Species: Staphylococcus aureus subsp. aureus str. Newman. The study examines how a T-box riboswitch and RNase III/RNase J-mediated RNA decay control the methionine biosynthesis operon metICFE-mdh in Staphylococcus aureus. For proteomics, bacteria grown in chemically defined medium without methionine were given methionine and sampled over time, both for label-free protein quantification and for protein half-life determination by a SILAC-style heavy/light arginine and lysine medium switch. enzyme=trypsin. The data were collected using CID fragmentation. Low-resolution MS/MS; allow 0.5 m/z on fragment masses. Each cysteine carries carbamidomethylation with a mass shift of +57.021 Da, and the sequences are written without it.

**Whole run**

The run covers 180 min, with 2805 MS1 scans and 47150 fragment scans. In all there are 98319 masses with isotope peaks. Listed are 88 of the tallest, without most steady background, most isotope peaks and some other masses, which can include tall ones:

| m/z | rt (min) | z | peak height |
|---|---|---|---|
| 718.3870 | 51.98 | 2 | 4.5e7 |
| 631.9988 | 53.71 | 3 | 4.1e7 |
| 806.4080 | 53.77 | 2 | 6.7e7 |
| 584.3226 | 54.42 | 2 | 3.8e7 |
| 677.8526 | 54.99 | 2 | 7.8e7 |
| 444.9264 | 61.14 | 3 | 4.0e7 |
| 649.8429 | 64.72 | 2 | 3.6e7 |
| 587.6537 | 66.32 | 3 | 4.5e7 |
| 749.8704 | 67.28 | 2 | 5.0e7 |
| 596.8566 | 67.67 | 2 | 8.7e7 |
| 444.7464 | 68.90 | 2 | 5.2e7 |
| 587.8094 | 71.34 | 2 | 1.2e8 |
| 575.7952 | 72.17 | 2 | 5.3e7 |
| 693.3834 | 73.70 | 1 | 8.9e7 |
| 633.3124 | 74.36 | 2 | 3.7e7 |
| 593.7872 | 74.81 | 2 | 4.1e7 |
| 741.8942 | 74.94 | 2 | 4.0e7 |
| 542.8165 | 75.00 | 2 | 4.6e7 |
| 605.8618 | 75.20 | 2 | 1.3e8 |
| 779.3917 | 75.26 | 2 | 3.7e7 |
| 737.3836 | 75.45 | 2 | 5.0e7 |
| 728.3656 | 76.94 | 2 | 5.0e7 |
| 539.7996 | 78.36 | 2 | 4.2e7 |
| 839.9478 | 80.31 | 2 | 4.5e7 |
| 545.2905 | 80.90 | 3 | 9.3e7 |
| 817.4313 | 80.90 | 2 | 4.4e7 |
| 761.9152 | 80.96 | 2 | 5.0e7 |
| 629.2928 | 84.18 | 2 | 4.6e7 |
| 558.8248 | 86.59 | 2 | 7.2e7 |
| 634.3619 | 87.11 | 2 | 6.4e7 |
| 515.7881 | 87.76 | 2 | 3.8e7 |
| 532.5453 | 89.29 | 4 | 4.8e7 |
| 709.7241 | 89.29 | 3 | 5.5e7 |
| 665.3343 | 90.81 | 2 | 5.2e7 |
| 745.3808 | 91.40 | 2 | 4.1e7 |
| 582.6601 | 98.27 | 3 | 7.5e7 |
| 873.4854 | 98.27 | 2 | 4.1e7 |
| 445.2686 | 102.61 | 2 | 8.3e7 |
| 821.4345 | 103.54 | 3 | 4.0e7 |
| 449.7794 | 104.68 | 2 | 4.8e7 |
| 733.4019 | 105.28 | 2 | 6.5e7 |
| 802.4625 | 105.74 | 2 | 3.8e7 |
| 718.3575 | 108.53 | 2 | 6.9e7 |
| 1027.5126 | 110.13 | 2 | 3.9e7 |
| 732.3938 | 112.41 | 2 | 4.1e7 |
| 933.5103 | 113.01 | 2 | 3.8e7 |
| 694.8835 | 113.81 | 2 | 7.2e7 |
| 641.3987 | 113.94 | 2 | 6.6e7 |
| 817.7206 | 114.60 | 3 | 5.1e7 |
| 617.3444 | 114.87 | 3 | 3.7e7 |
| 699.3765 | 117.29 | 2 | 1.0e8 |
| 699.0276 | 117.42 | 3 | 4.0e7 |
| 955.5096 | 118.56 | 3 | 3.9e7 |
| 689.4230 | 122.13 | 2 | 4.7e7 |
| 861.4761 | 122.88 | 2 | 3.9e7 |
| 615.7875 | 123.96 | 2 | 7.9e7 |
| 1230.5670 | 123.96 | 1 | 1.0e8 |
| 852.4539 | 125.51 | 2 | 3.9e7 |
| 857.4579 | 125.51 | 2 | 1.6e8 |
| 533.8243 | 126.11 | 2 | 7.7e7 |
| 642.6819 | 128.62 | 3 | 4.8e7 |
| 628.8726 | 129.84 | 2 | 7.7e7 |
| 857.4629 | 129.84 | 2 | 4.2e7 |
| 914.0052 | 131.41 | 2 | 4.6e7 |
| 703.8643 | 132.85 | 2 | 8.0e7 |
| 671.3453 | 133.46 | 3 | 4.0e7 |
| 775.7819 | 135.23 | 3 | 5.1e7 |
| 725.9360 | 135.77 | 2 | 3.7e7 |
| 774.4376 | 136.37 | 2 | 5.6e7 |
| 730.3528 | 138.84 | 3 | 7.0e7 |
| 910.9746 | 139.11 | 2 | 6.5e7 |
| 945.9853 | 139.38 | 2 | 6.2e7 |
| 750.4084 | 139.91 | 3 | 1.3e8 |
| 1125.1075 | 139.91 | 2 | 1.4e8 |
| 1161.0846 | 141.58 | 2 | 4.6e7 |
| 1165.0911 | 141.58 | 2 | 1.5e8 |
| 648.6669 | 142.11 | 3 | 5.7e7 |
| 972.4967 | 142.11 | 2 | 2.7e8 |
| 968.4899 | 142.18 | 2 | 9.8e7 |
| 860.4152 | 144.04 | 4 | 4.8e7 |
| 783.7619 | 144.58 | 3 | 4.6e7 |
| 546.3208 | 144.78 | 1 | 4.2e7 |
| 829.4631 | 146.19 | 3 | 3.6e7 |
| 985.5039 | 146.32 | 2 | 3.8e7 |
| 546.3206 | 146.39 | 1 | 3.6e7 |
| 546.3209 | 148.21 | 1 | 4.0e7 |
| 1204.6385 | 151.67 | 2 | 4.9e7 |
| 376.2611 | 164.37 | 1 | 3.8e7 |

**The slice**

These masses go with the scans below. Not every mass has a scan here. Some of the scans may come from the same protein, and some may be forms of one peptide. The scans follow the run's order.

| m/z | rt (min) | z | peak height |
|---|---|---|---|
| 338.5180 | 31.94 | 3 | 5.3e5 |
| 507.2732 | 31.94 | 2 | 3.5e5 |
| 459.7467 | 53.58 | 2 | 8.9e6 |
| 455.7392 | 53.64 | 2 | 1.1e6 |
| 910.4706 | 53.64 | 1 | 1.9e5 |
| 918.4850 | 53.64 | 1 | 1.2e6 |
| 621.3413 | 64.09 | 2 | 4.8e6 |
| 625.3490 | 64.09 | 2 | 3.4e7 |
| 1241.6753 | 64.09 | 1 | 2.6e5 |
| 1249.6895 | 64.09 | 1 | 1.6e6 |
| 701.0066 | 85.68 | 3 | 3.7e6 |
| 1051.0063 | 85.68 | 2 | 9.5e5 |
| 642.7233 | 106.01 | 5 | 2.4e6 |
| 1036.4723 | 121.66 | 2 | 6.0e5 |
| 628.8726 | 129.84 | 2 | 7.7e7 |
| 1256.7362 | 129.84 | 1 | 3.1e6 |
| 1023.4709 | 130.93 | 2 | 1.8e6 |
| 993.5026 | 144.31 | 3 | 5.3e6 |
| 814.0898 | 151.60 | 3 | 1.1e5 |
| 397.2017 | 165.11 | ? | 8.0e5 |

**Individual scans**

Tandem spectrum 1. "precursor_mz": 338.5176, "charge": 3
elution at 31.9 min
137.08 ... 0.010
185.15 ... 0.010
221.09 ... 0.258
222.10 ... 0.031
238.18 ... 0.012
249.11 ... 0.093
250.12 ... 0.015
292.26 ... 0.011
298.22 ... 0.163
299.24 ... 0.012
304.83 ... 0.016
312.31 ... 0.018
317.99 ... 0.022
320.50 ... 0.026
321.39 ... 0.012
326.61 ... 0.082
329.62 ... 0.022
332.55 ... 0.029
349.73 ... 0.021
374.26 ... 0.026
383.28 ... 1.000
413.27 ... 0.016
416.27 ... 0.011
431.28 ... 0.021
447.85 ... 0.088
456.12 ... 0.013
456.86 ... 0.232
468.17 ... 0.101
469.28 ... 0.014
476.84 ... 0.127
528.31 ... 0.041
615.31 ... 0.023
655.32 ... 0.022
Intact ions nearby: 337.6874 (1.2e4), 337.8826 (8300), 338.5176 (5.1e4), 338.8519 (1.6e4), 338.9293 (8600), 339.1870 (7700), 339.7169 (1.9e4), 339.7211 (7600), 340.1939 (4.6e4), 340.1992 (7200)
Ranking:
  TFTK[Label:13C(6)15N(2)]DDIR[Label:13C(6)15N(4)] (99%)
Source protein: Glutamine synthetase (glnA, P0A040)
Marked peaks:
383.28 → y6 2+
221.09 → a2
456.86 → y7 2+
298.22 → y2
249.11 → b2
447.85 → y7-H2O 2+
528.31 → y4
374.26 → y6-H2O 2+
349.73 → b6-H2O 2+

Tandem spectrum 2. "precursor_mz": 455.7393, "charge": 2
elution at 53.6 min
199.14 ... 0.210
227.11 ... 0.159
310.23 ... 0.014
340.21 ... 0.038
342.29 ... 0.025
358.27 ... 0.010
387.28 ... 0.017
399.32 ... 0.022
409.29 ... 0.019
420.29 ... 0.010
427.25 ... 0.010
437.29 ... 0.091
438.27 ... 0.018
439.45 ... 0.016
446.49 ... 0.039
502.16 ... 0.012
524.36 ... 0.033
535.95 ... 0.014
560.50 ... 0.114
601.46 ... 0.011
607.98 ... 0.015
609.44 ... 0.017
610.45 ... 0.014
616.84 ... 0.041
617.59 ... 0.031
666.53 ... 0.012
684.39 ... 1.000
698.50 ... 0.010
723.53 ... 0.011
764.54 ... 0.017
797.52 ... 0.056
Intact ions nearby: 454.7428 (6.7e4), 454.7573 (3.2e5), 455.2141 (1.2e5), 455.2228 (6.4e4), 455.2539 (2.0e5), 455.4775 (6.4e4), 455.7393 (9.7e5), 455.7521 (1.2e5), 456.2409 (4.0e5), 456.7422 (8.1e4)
Ranking:
  LICDVYK (99%)
Source protein: Glutamine synthetase (glnA, P0A040)
Marked peaks:
684.39 → y5
199.14 → a2
227.11 → b2
797.52 → y6
524.36 → y4
399.32 → y6 2+

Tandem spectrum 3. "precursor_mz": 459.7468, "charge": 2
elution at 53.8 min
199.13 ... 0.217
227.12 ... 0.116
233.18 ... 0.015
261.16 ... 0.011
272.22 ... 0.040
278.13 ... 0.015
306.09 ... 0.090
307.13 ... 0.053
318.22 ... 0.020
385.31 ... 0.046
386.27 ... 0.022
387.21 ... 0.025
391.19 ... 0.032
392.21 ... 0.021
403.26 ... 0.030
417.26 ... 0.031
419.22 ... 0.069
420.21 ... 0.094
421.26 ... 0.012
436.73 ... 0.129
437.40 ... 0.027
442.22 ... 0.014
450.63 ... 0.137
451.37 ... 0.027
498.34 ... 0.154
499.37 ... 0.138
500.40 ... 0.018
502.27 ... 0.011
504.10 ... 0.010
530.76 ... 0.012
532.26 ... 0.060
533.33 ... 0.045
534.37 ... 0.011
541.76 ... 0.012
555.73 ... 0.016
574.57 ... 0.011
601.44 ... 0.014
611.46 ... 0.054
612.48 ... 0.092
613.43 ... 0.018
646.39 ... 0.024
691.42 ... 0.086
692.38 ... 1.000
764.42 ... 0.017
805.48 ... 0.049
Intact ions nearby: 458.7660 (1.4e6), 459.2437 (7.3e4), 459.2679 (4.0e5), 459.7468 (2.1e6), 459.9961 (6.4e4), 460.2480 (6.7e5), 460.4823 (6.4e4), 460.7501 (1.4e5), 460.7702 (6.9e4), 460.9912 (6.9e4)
Relative to scan 2, the neutral mass is about 8.01 Da heavier. The peaks in common include that scan's b2. Moved by the same mass, divided by the ion's charge: scan 2's y4 to 532.26, y5 to 692.38, y6 to 805.48, y6 2+ to 403.26.
Ranking:
  LICDVYK[Label:13C(6)15N(2)] (99%)
Source protein: Glutamine synthetase (glnA, P0A040)
Marked peaks:
692.38 → y5
199.13 → a2
450.63 → p-H2O 2+
227.12 → b2
532.26 → y4
805.48 → y6
417.26 → y3
403.26 → y6 2+
387.21 → b3
318.22 → y2
502.27 → b4

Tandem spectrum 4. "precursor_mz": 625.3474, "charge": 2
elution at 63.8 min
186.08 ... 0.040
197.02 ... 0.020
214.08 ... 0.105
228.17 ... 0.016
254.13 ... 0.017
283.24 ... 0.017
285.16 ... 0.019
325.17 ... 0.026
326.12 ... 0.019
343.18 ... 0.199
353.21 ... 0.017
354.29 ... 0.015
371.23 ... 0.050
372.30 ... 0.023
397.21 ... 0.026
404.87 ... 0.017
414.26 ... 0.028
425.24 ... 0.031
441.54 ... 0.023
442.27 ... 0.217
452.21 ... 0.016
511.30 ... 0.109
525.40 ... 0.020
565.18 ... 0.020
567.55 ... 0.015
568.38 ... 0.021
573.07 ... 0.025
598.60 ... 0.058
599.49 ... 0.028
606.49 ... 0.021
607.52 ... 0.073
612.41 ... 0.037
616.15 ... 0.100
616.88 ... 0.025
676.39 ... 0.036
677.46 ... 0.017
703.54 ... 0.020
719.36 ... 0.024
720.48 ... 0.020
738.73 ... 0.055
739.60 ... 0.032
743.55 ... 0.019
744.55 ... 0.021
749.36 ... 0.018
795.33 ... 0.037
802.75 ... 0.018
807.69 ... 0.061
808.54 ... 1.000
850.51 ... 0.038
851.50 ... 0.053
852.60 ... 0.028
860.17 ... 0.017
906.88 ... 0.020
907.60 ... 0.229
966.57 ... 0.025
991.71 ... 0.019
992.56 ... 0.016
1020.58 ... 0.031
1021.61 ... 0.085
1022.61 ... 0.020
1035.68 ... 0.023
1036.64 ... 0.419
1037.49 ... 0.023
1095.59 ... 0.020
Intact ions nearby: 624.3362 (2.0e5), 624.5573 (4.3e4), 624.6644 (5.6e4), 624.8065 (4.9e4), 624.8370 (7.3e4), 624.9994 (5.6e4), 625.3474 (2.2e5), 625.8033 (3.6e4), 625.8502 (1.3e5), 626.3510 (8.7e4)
Ranking:
  NVEVPVSQLEK[Label:13C(6)15N(2)] (99%)
Source protein: Glutamine synthetase (glnA, P0A040)
Marked peaks:
808.54 → y7
1036.64 → y9
907.60 → y8
442.27 → b4
343.18 → b3
511.30 → a5
214.08 → b2
616.15 → p-H2O 2+
186.08 → a2
612.41 → y5
425.24 → b4-NH3
414.26 → a4
397.21 → y3
325.17 → b3-H2O
966.57 → b9
1037.49 → y9 13C
568.38 → y10 2+
525.40 → y4
197.02 → b2-NH3
1095.59 → b10

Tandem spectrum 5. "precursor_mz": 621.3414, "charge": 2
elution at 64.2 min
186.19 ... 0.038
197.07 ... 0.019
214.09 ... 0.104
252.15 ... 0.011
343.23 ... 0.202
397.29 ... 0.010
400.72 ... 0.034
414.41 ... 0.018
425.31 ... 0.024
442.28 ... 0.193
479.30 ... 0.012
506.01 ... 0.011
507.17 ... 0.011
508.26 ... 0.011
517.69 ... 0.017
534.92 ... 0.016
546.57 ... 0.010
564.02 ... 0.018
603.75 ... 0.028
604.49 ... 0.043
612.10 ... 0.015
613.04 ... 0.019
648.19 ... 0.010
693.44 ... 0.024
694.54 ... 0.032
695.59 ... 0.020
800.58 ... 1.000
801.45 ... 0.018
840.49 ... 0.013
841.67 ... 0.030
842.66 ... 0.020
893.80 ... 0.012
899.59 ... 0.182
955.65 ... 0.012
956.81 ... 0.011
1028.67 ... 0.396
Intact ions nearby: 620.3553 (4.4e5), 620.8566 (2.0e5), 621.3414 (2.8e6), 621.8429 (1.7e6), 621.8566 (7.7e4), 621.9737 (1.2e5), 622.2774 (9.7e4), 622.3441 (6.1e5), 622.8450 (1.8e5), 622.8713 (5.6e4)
Against scan 4, this peptide measures about 8.01 Da lighter. Shared peaks include scan 4's b2, b3 and b4. Shifted by that mass: that scan's y5 to 604.49, y7 to 800.58, y8 to 899.59, y9 to 1028.67.
Ranking:
  NVEVPVSQLEK (99%)
Source protein: Glutamine synthetase (glnA, P0A040)
Marked peaks:
800.58 → y7
1028.67 → y9
343.23 → b3
442.28 → b4
899.59 → y8
214.09 → b2
604.49 → y5
186.19 → a2
400.72 → y7 2+
425.31 → b4-NH3
801.45 → y7 13C

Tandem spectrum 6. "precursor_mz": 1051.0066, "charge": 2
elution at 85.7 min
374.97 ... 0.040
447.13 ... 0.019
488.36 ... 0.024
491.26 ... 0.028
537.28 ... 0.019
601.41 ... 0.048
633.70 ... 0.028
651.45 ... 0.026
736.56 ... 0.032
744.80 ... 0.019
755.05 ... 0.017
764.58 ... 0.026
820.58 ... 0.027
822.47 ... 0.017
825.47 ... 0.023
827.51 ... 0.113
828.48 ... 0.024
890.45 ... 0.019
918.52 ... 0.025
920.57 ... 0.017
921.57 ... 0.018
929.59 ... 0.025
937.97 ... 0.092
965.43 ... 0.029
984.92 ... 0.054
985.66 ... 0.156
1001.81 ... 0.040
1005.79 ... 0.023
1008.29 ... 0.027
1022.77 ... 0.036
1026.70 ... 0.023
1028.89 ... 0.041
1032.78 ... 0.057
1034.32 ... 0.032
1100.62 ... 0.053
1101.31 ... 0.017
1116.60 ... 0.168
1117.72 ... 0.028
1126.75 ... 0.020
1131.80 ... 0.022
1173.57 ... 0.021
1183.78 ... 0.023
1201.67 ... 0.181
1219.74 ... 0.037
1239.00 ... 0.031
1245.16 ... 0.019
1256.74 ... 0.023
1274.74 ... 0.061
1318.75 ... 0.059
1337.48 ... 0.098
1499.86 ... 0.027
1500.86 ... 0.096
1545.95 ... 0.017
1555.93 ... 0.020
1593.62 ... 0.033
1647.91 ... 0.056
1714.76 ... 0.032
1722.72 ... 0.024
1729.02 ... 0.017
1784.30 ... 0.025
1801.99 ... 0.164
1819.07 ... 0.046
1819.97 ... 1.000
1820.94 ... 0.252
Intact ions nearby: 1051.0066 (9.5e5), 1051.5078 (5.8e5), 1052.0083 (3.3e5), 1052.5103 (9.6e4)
Ranking:
  LICDVYK[Label:13C(6)15N(2)]TDGTPFEGDPR[Label:13C(6)15N(4)] (99%)
Source protein: Glutamine synthetase (glnA, P0A040)
Marked peaks:
1819.97 → b16
1820.94 → b16 13C
1201.67 → y11
1116.60 → b9
1801.99 → b16-H2O
985.66 → y9
827.51 → y7
1500.86 → y13
937.97 → y16 2+
1274.74 → b11
1647.91 → b14
1100.62 → y10
601.41 → b5
736.56 → a6
1117.72 → b9 13C
764.58 → b6
828.48 → y7 13C
1256.74 → b11-H2O
1183.78 → y11-H2O
1173.57 → b10

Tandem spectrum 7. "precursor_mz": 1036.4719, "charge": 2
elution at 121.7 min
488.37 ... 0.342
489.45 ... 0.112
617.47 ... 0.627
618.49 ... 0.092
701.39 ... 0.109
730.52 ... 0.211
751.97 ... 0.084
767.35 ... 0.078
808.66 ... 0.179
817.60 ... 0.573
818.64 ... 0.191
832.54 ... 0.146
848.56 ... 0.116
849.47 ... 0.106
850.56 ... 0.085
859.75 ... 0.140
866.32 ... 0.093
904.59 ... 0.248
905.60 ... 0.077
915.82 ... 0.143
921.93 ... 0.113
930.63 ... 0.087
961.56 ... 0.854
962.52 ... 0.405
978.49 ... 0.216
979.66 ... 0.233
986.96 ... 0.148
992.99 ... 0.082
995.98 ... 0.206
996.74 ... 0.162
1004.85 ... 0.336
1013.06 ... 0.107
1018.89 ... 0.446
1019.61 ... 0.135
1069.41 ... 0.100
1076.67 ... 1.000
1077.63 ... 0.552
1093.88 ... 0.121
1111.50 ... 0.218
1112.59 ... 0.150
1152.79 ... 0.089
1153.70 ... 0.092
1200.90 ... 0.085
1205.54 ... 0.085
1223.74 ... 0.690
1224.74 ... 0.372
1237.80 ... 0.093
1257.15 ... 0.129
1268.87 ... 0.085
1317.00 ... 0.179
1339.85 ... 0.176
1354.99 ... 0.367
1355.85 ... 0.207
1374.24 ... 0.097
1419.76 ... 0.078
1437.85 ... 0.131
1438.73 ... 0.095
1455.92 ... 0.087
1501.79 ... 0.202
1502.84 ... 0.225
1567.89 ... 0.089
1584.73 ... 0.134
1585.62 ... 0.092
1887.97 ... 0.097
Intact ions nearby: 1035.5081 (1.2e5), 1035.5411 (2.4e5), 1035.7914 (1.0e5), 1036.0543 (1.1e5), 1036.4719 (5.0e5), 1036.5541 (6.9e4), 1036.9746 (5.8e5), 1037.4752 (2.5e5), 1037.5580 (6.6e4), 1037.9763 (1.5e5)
Ranking:
  VLDNEM[Oxidation]MFDGSSIEGFVR[Label:13C(6)15N(4)] (95%)
Source protein: Glutamine synthetase (glnA, P0A040)
Marked peaks:
1076.67 → y10
961.56 → y9
1223.74 → y11
617.47 → y5
817.60 → y7
1077.63 → y10 13C
962.52 → y9 13C
1224.74 → y11 13C
1354.99 → y12
488.37 → y4
904.59 → y8
1502.84 → y13 13C
1111.50 → b9
978.49 → b8-H2O
730.52 → y6
1355.85 → y12 13C
1501.79 → y13
818.64 → y7 13C
1112.59 → b9 13C
986.96 → y17 2+
832.54 → b7-NH3
1584.73 → b14
489.45 → y4 13C
701.39 → b6-NH3
849.47 → b7
1887.97 → b17
1585.62 → b14 13C
618.49 → y5 13C
930.63 → y16 2+
905.60 → y8 13C

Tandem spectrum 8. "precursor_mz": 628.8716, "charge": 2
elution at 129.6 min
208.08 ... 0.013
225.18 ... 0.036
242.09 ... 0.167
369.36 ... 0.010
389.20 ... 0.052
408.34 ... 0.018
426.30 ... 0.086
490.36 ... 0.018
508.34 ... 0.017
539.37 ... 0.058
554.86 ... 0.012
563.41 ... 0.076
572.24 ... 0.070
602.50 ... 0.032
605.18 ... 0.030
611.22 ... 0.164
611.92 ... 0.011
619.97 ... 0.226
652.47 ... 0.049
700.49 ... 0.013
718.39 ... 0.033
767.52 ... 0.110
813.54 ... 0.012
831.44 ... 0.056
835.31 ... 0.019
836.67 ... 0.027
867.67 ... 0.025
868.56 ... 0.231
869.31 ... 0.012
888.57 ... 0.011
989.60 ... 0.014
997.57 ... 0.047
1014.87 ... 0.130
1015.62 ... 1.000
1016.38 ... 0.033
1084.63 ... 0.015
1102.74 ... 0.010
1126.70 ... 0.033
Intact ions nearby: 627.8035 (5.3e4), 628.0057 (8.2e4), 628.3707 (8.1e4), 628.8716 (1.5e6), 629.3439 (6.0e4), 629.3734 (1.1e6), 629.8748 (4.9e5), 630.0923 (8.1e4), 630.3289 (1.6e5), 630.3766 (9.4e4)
Ranking:
  LQFTDILGTIK[Label:13C(6)15N(2)] (99%)
Source protein: Glutamine synthetase (glnA, P0A040)
Marked peaks:
1015.62 → y9
868.56 → y8
619.97 → p-H2O 2+
242.09 → b2
767.52 → y7
426.30 → y4
563.41 → y10-H2O 2+
572.24 → y10 2+
539.37 → y5
831.44 → b7
389.20 → b3
652.47 → y6
997.57 → y9-H2O
225.18 → b2-NH3
718.39 → b6
1126.70 → y10-NH3
605.18 → b5
1084.63 → b10-H2O
989.60 → b9
888.57 → b8
369.36 → y3

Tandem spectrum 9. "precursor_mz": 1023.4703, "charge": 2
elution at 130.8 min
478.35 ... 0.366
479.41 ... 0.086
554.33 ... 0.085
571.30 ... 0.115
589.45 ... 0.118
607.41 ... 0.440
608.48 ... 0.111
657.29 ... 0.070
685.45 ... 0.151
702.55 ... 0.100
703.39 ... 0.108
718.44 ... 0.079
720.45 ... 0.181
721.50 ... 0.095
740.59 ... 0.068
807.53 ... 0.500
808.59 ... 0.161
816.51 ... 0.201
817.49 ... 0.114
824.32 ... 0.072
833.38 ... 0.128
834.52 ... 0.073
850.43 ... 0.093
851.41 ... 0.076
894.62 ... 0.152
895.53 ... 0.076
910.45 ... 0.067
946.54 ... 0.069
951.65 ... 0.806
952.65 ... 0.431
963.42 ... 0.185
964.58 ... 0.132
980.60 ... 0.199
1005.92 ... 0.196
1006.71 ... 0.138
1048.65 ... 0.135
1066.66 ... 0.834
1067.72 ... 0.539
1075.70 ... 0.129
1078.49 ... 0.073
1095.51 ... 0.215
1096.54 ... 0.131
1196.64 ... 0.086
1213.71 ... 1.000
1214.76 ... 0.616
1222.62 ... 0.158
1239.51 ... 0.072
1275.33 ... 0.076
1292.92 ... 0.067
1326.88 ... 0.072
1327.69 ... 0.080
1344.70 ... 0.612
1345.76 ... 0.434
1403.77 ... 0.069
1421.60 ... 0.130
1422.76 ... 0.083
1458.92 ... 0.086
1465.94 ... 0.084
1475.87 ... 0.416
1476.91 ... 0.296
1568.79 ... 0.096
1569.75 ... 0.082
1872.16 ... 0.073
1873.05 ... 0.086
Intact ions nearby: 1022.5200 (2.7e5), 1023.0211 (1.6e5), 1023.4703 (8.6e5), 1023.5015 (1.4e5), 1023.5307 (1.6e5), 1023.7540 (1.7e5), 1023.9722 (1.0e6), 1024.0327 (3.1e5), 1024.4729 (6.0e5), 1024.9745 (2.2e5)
Ranking:
  VLDNEMMFDGSSIEGFVR (99%)
Source protein: Glutamine synthetase (glnA, P0A040)
Marked peaks:
1213.71 → y11
1066.66 → y10
951.65 → y9
1214.76 → y11 13C
1344.70 → y12
1067.72 → y10 13C
807.53 → y7
607.41 → y5
1345.76 → y12 13C
952.65 → y9 13C
1475.87 → y13
478.35 → y4
1476.91 → y13 13C
1095.51 → b9
816.51 → b7-NH3
980.60 → b8
963.42 → b8-NH3
720.45 → y6
808.59 → y7 13C
1222.62 → b11-NH3
894.62 → y8
685.45 → b6-NH3
1048.65 → y10-H2O
964.58 → b8-NH3 13C
1096.54 → b9 13C
833.38 → b7
589.45 → y5-H2O
571.30 → b5
817.49 → b7-NH3 13C
608.48 → y5 13C
703.39 → y6-NH3
702.55 → b6 or y6-H2O
1568.79 → b14
721.50 → y6 13C
479.41 → y4 13C
1196.64 → y11-NH3
554.33 → b5-NH3
1569.75 → b14 13C
1327.69 → y12-NH3
895.53 → y8 13C
1078.49 → b9-NH3
834.52 → b7 13C
1239.51 → b11

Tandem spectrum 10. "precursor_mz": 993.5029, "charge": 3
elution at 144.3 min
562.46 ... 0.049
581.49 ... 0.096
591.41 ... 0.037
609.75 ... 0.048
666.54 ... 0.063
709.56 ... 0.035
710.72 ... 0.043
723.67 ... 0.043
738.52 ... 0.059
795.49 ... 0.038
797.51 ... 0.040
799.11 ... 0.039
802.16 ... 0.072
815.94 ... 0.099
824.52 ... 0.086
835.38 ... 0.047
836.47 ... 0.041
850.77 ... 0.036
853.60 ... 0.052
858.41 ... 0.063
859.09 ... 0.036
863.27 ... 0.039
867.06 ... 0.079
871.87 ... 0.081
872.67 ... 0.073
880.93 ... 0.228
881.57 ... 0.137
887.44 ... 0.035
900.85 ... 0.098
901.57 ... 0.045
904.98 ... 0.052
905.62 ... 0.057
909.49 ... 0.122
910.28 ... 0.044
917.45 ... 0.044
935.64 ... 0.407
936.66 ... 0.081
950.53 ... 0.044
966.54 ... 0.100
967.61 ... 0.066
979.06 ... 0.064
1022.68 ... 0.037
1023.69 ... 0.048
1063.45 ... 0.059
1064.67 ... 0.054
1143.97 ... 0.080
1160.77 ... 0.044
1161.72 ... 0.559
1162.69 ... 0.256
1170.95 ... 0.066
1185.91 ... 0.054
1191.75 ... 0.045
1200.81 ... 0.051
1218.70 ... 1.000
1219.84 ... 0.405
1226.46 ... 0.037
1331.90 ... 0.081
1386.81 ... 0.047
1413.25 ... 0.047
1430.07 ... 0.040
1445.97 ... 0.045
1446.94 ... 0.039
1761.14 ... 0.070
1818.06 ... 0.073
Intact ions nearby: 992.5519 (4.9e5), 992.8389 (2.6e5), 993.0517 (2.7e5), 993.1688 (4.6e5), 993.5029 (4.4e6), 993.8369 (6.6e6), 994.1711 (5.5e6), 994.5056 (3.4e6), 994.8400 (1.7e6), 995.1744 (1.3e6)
Ranking:
  VLK[Label:13C(6)15N(2)]EMEDLGFTDFNLGPEPEFFLFK[Label:13C(6)15N(2)] (99%)
Source protein: Glutamine synthetase (glnA, P0A040)
Marked peaks:
1218.70 → y10
1161.72 → y9
935.64 → y7
1219.84 → y10 13C
1162.69 → y9 13C
880.93 → b15 2+
909.49 → b16 2+
966.54 → b8
900.85 → b16-H2O 2+
581.49 → y9 2+ or a5
824.52 → b14 2+
936.66 → y7 13C
1331.90 → y11
1818.06 → b16
1761.14 → b15
967.61 → b8 13C
666.54 → y11 2+
738.52 → b6
1185.91 → y20 2+
853.60 → b7
562.46 → y4
1023.69 → b9
1386.81 → b12
1445.97 → y12
723.67 → y12 2+
1446.94 → y12 13C
1022.68 → b18 2+
591.41 → b5-H2O
709.56 → y5

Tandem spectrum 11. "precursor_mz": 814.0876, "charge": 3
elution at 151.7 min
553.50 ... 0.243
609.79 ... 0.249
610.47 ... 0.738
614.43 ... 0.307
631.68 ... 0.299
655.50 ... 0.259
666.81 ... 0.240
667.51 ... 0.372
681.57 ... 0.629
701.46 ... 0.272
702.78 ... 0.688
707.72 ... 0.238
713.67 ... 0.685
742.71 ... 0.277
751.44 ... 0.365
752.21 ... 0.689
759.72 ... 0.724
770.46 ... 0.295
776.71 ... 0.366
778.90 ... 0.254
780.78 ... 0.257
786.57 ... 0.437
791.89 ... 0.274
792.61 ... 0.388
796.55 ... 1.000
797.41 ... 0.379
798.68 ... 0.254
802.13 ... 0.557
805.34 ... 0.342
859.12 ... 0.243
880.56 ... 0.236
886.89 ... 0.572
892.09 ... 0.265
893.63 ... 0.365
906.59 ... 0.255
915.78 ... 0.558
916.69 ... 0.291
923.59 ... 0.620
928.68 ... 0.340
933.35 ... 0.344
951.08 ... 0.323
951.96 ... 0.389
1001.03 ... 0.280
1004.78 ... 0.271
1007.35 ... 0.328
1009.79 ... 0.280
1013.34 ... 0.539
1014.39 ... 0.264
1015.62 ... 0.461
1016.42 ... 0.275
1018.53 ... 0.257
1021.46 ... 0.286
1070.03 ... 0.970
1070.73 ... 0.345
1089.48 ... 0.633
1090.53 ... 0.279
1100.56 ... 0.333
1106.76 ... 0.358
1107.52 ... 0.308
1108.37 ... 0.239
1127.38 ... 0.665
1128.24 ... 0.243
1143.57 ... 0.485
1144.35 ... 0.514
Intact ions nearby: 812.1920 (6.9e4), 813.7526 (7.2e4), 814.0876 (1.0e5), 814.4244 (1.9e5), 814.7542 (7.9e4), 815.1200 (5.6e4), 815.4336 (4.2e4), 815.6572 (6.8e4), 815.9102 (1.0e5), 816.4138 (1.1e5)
Ranking: not identified

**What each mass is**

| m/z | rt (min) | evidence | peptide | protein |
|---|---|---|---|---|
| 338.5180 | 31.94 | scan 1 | TFTK[Label:13C(6)15N(2)]DDIR[Label:13C(6)15N(4)] | glnA |
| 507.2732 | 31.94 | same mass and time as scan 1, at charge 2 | TFTK[Label:13C(6)15N(2)]DDIR[Label:13C(6)15N(4)] | glnA |
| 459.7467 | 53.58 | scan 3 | LICDVYK[Label:13C(6)15N(2)] | glnA |
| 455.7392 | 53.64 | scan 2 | LICDVYK | glnA |
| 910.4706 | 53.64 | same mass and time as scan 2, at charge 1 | LICDVYK | glnA |
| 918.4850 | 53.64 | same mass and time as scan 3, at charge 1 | LICDVYK[Label:13C(6)15N(2)] | glnA |
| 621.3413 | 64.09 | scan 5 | NVEVPVSQLEK | glnA |
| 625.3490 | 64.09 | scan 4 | NVEVPVSQLEK[Label:13C(6)15N(2)] | glnA |
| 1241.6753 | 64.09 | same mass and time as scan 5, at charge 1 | NVEVPVSQLEK | glnA |
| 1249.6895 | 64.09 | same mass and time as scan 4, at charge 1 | NVEVPVSQLEK[Label:13C(6)15N(2)] | glnA |
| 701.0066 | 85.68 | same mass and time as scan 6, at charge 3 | LICDVYK[Label:13C(6)15N(2)]TDGTPFEGDPR[Label:13C(6)15N(4)] | glnA |
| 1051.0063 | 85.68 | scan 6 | LICDVYK[Label:13C(6)15N(2)]TDGTPFEGDPR[Label:13C(6)15N(4)] | glnA |
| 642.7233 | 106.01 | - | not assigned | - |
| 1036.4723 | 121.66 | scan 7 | VLDNEM[Oxidation]MFDGSSIEGFVR[Label:13C(6)15N(4)] | glnA |
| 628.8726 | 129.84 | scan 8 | LQFTDILGTIK[Label:13C(6)15N(2)] | glnA |
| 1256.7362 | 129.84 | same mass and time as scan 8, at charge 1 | LQFTDILGTIK[Label:13C(6)15N(2)] | glnA |
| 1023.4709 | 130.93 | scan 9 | VLDNEMMFDGSSIEGFVR | glnA |
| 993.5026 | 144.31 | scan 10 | VLK[Label:13C(6)15N(2)]EMEDLGFTDFNLGPEPEFFLFK[Label:13C(6)15N(2)] | glnA |
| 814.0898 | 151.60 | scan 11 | not assigned | - |
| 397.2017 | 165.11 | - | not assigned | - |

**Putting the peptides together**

- Scans 1, 2, 3, 4, 5, 6, 7, 8, 9 and 10: 7 peptides of Glutamine synthetase (glnA, P0A040). These scans cover residues 5-12, 25-64, 94-111 and 117-141 of its 446 residues.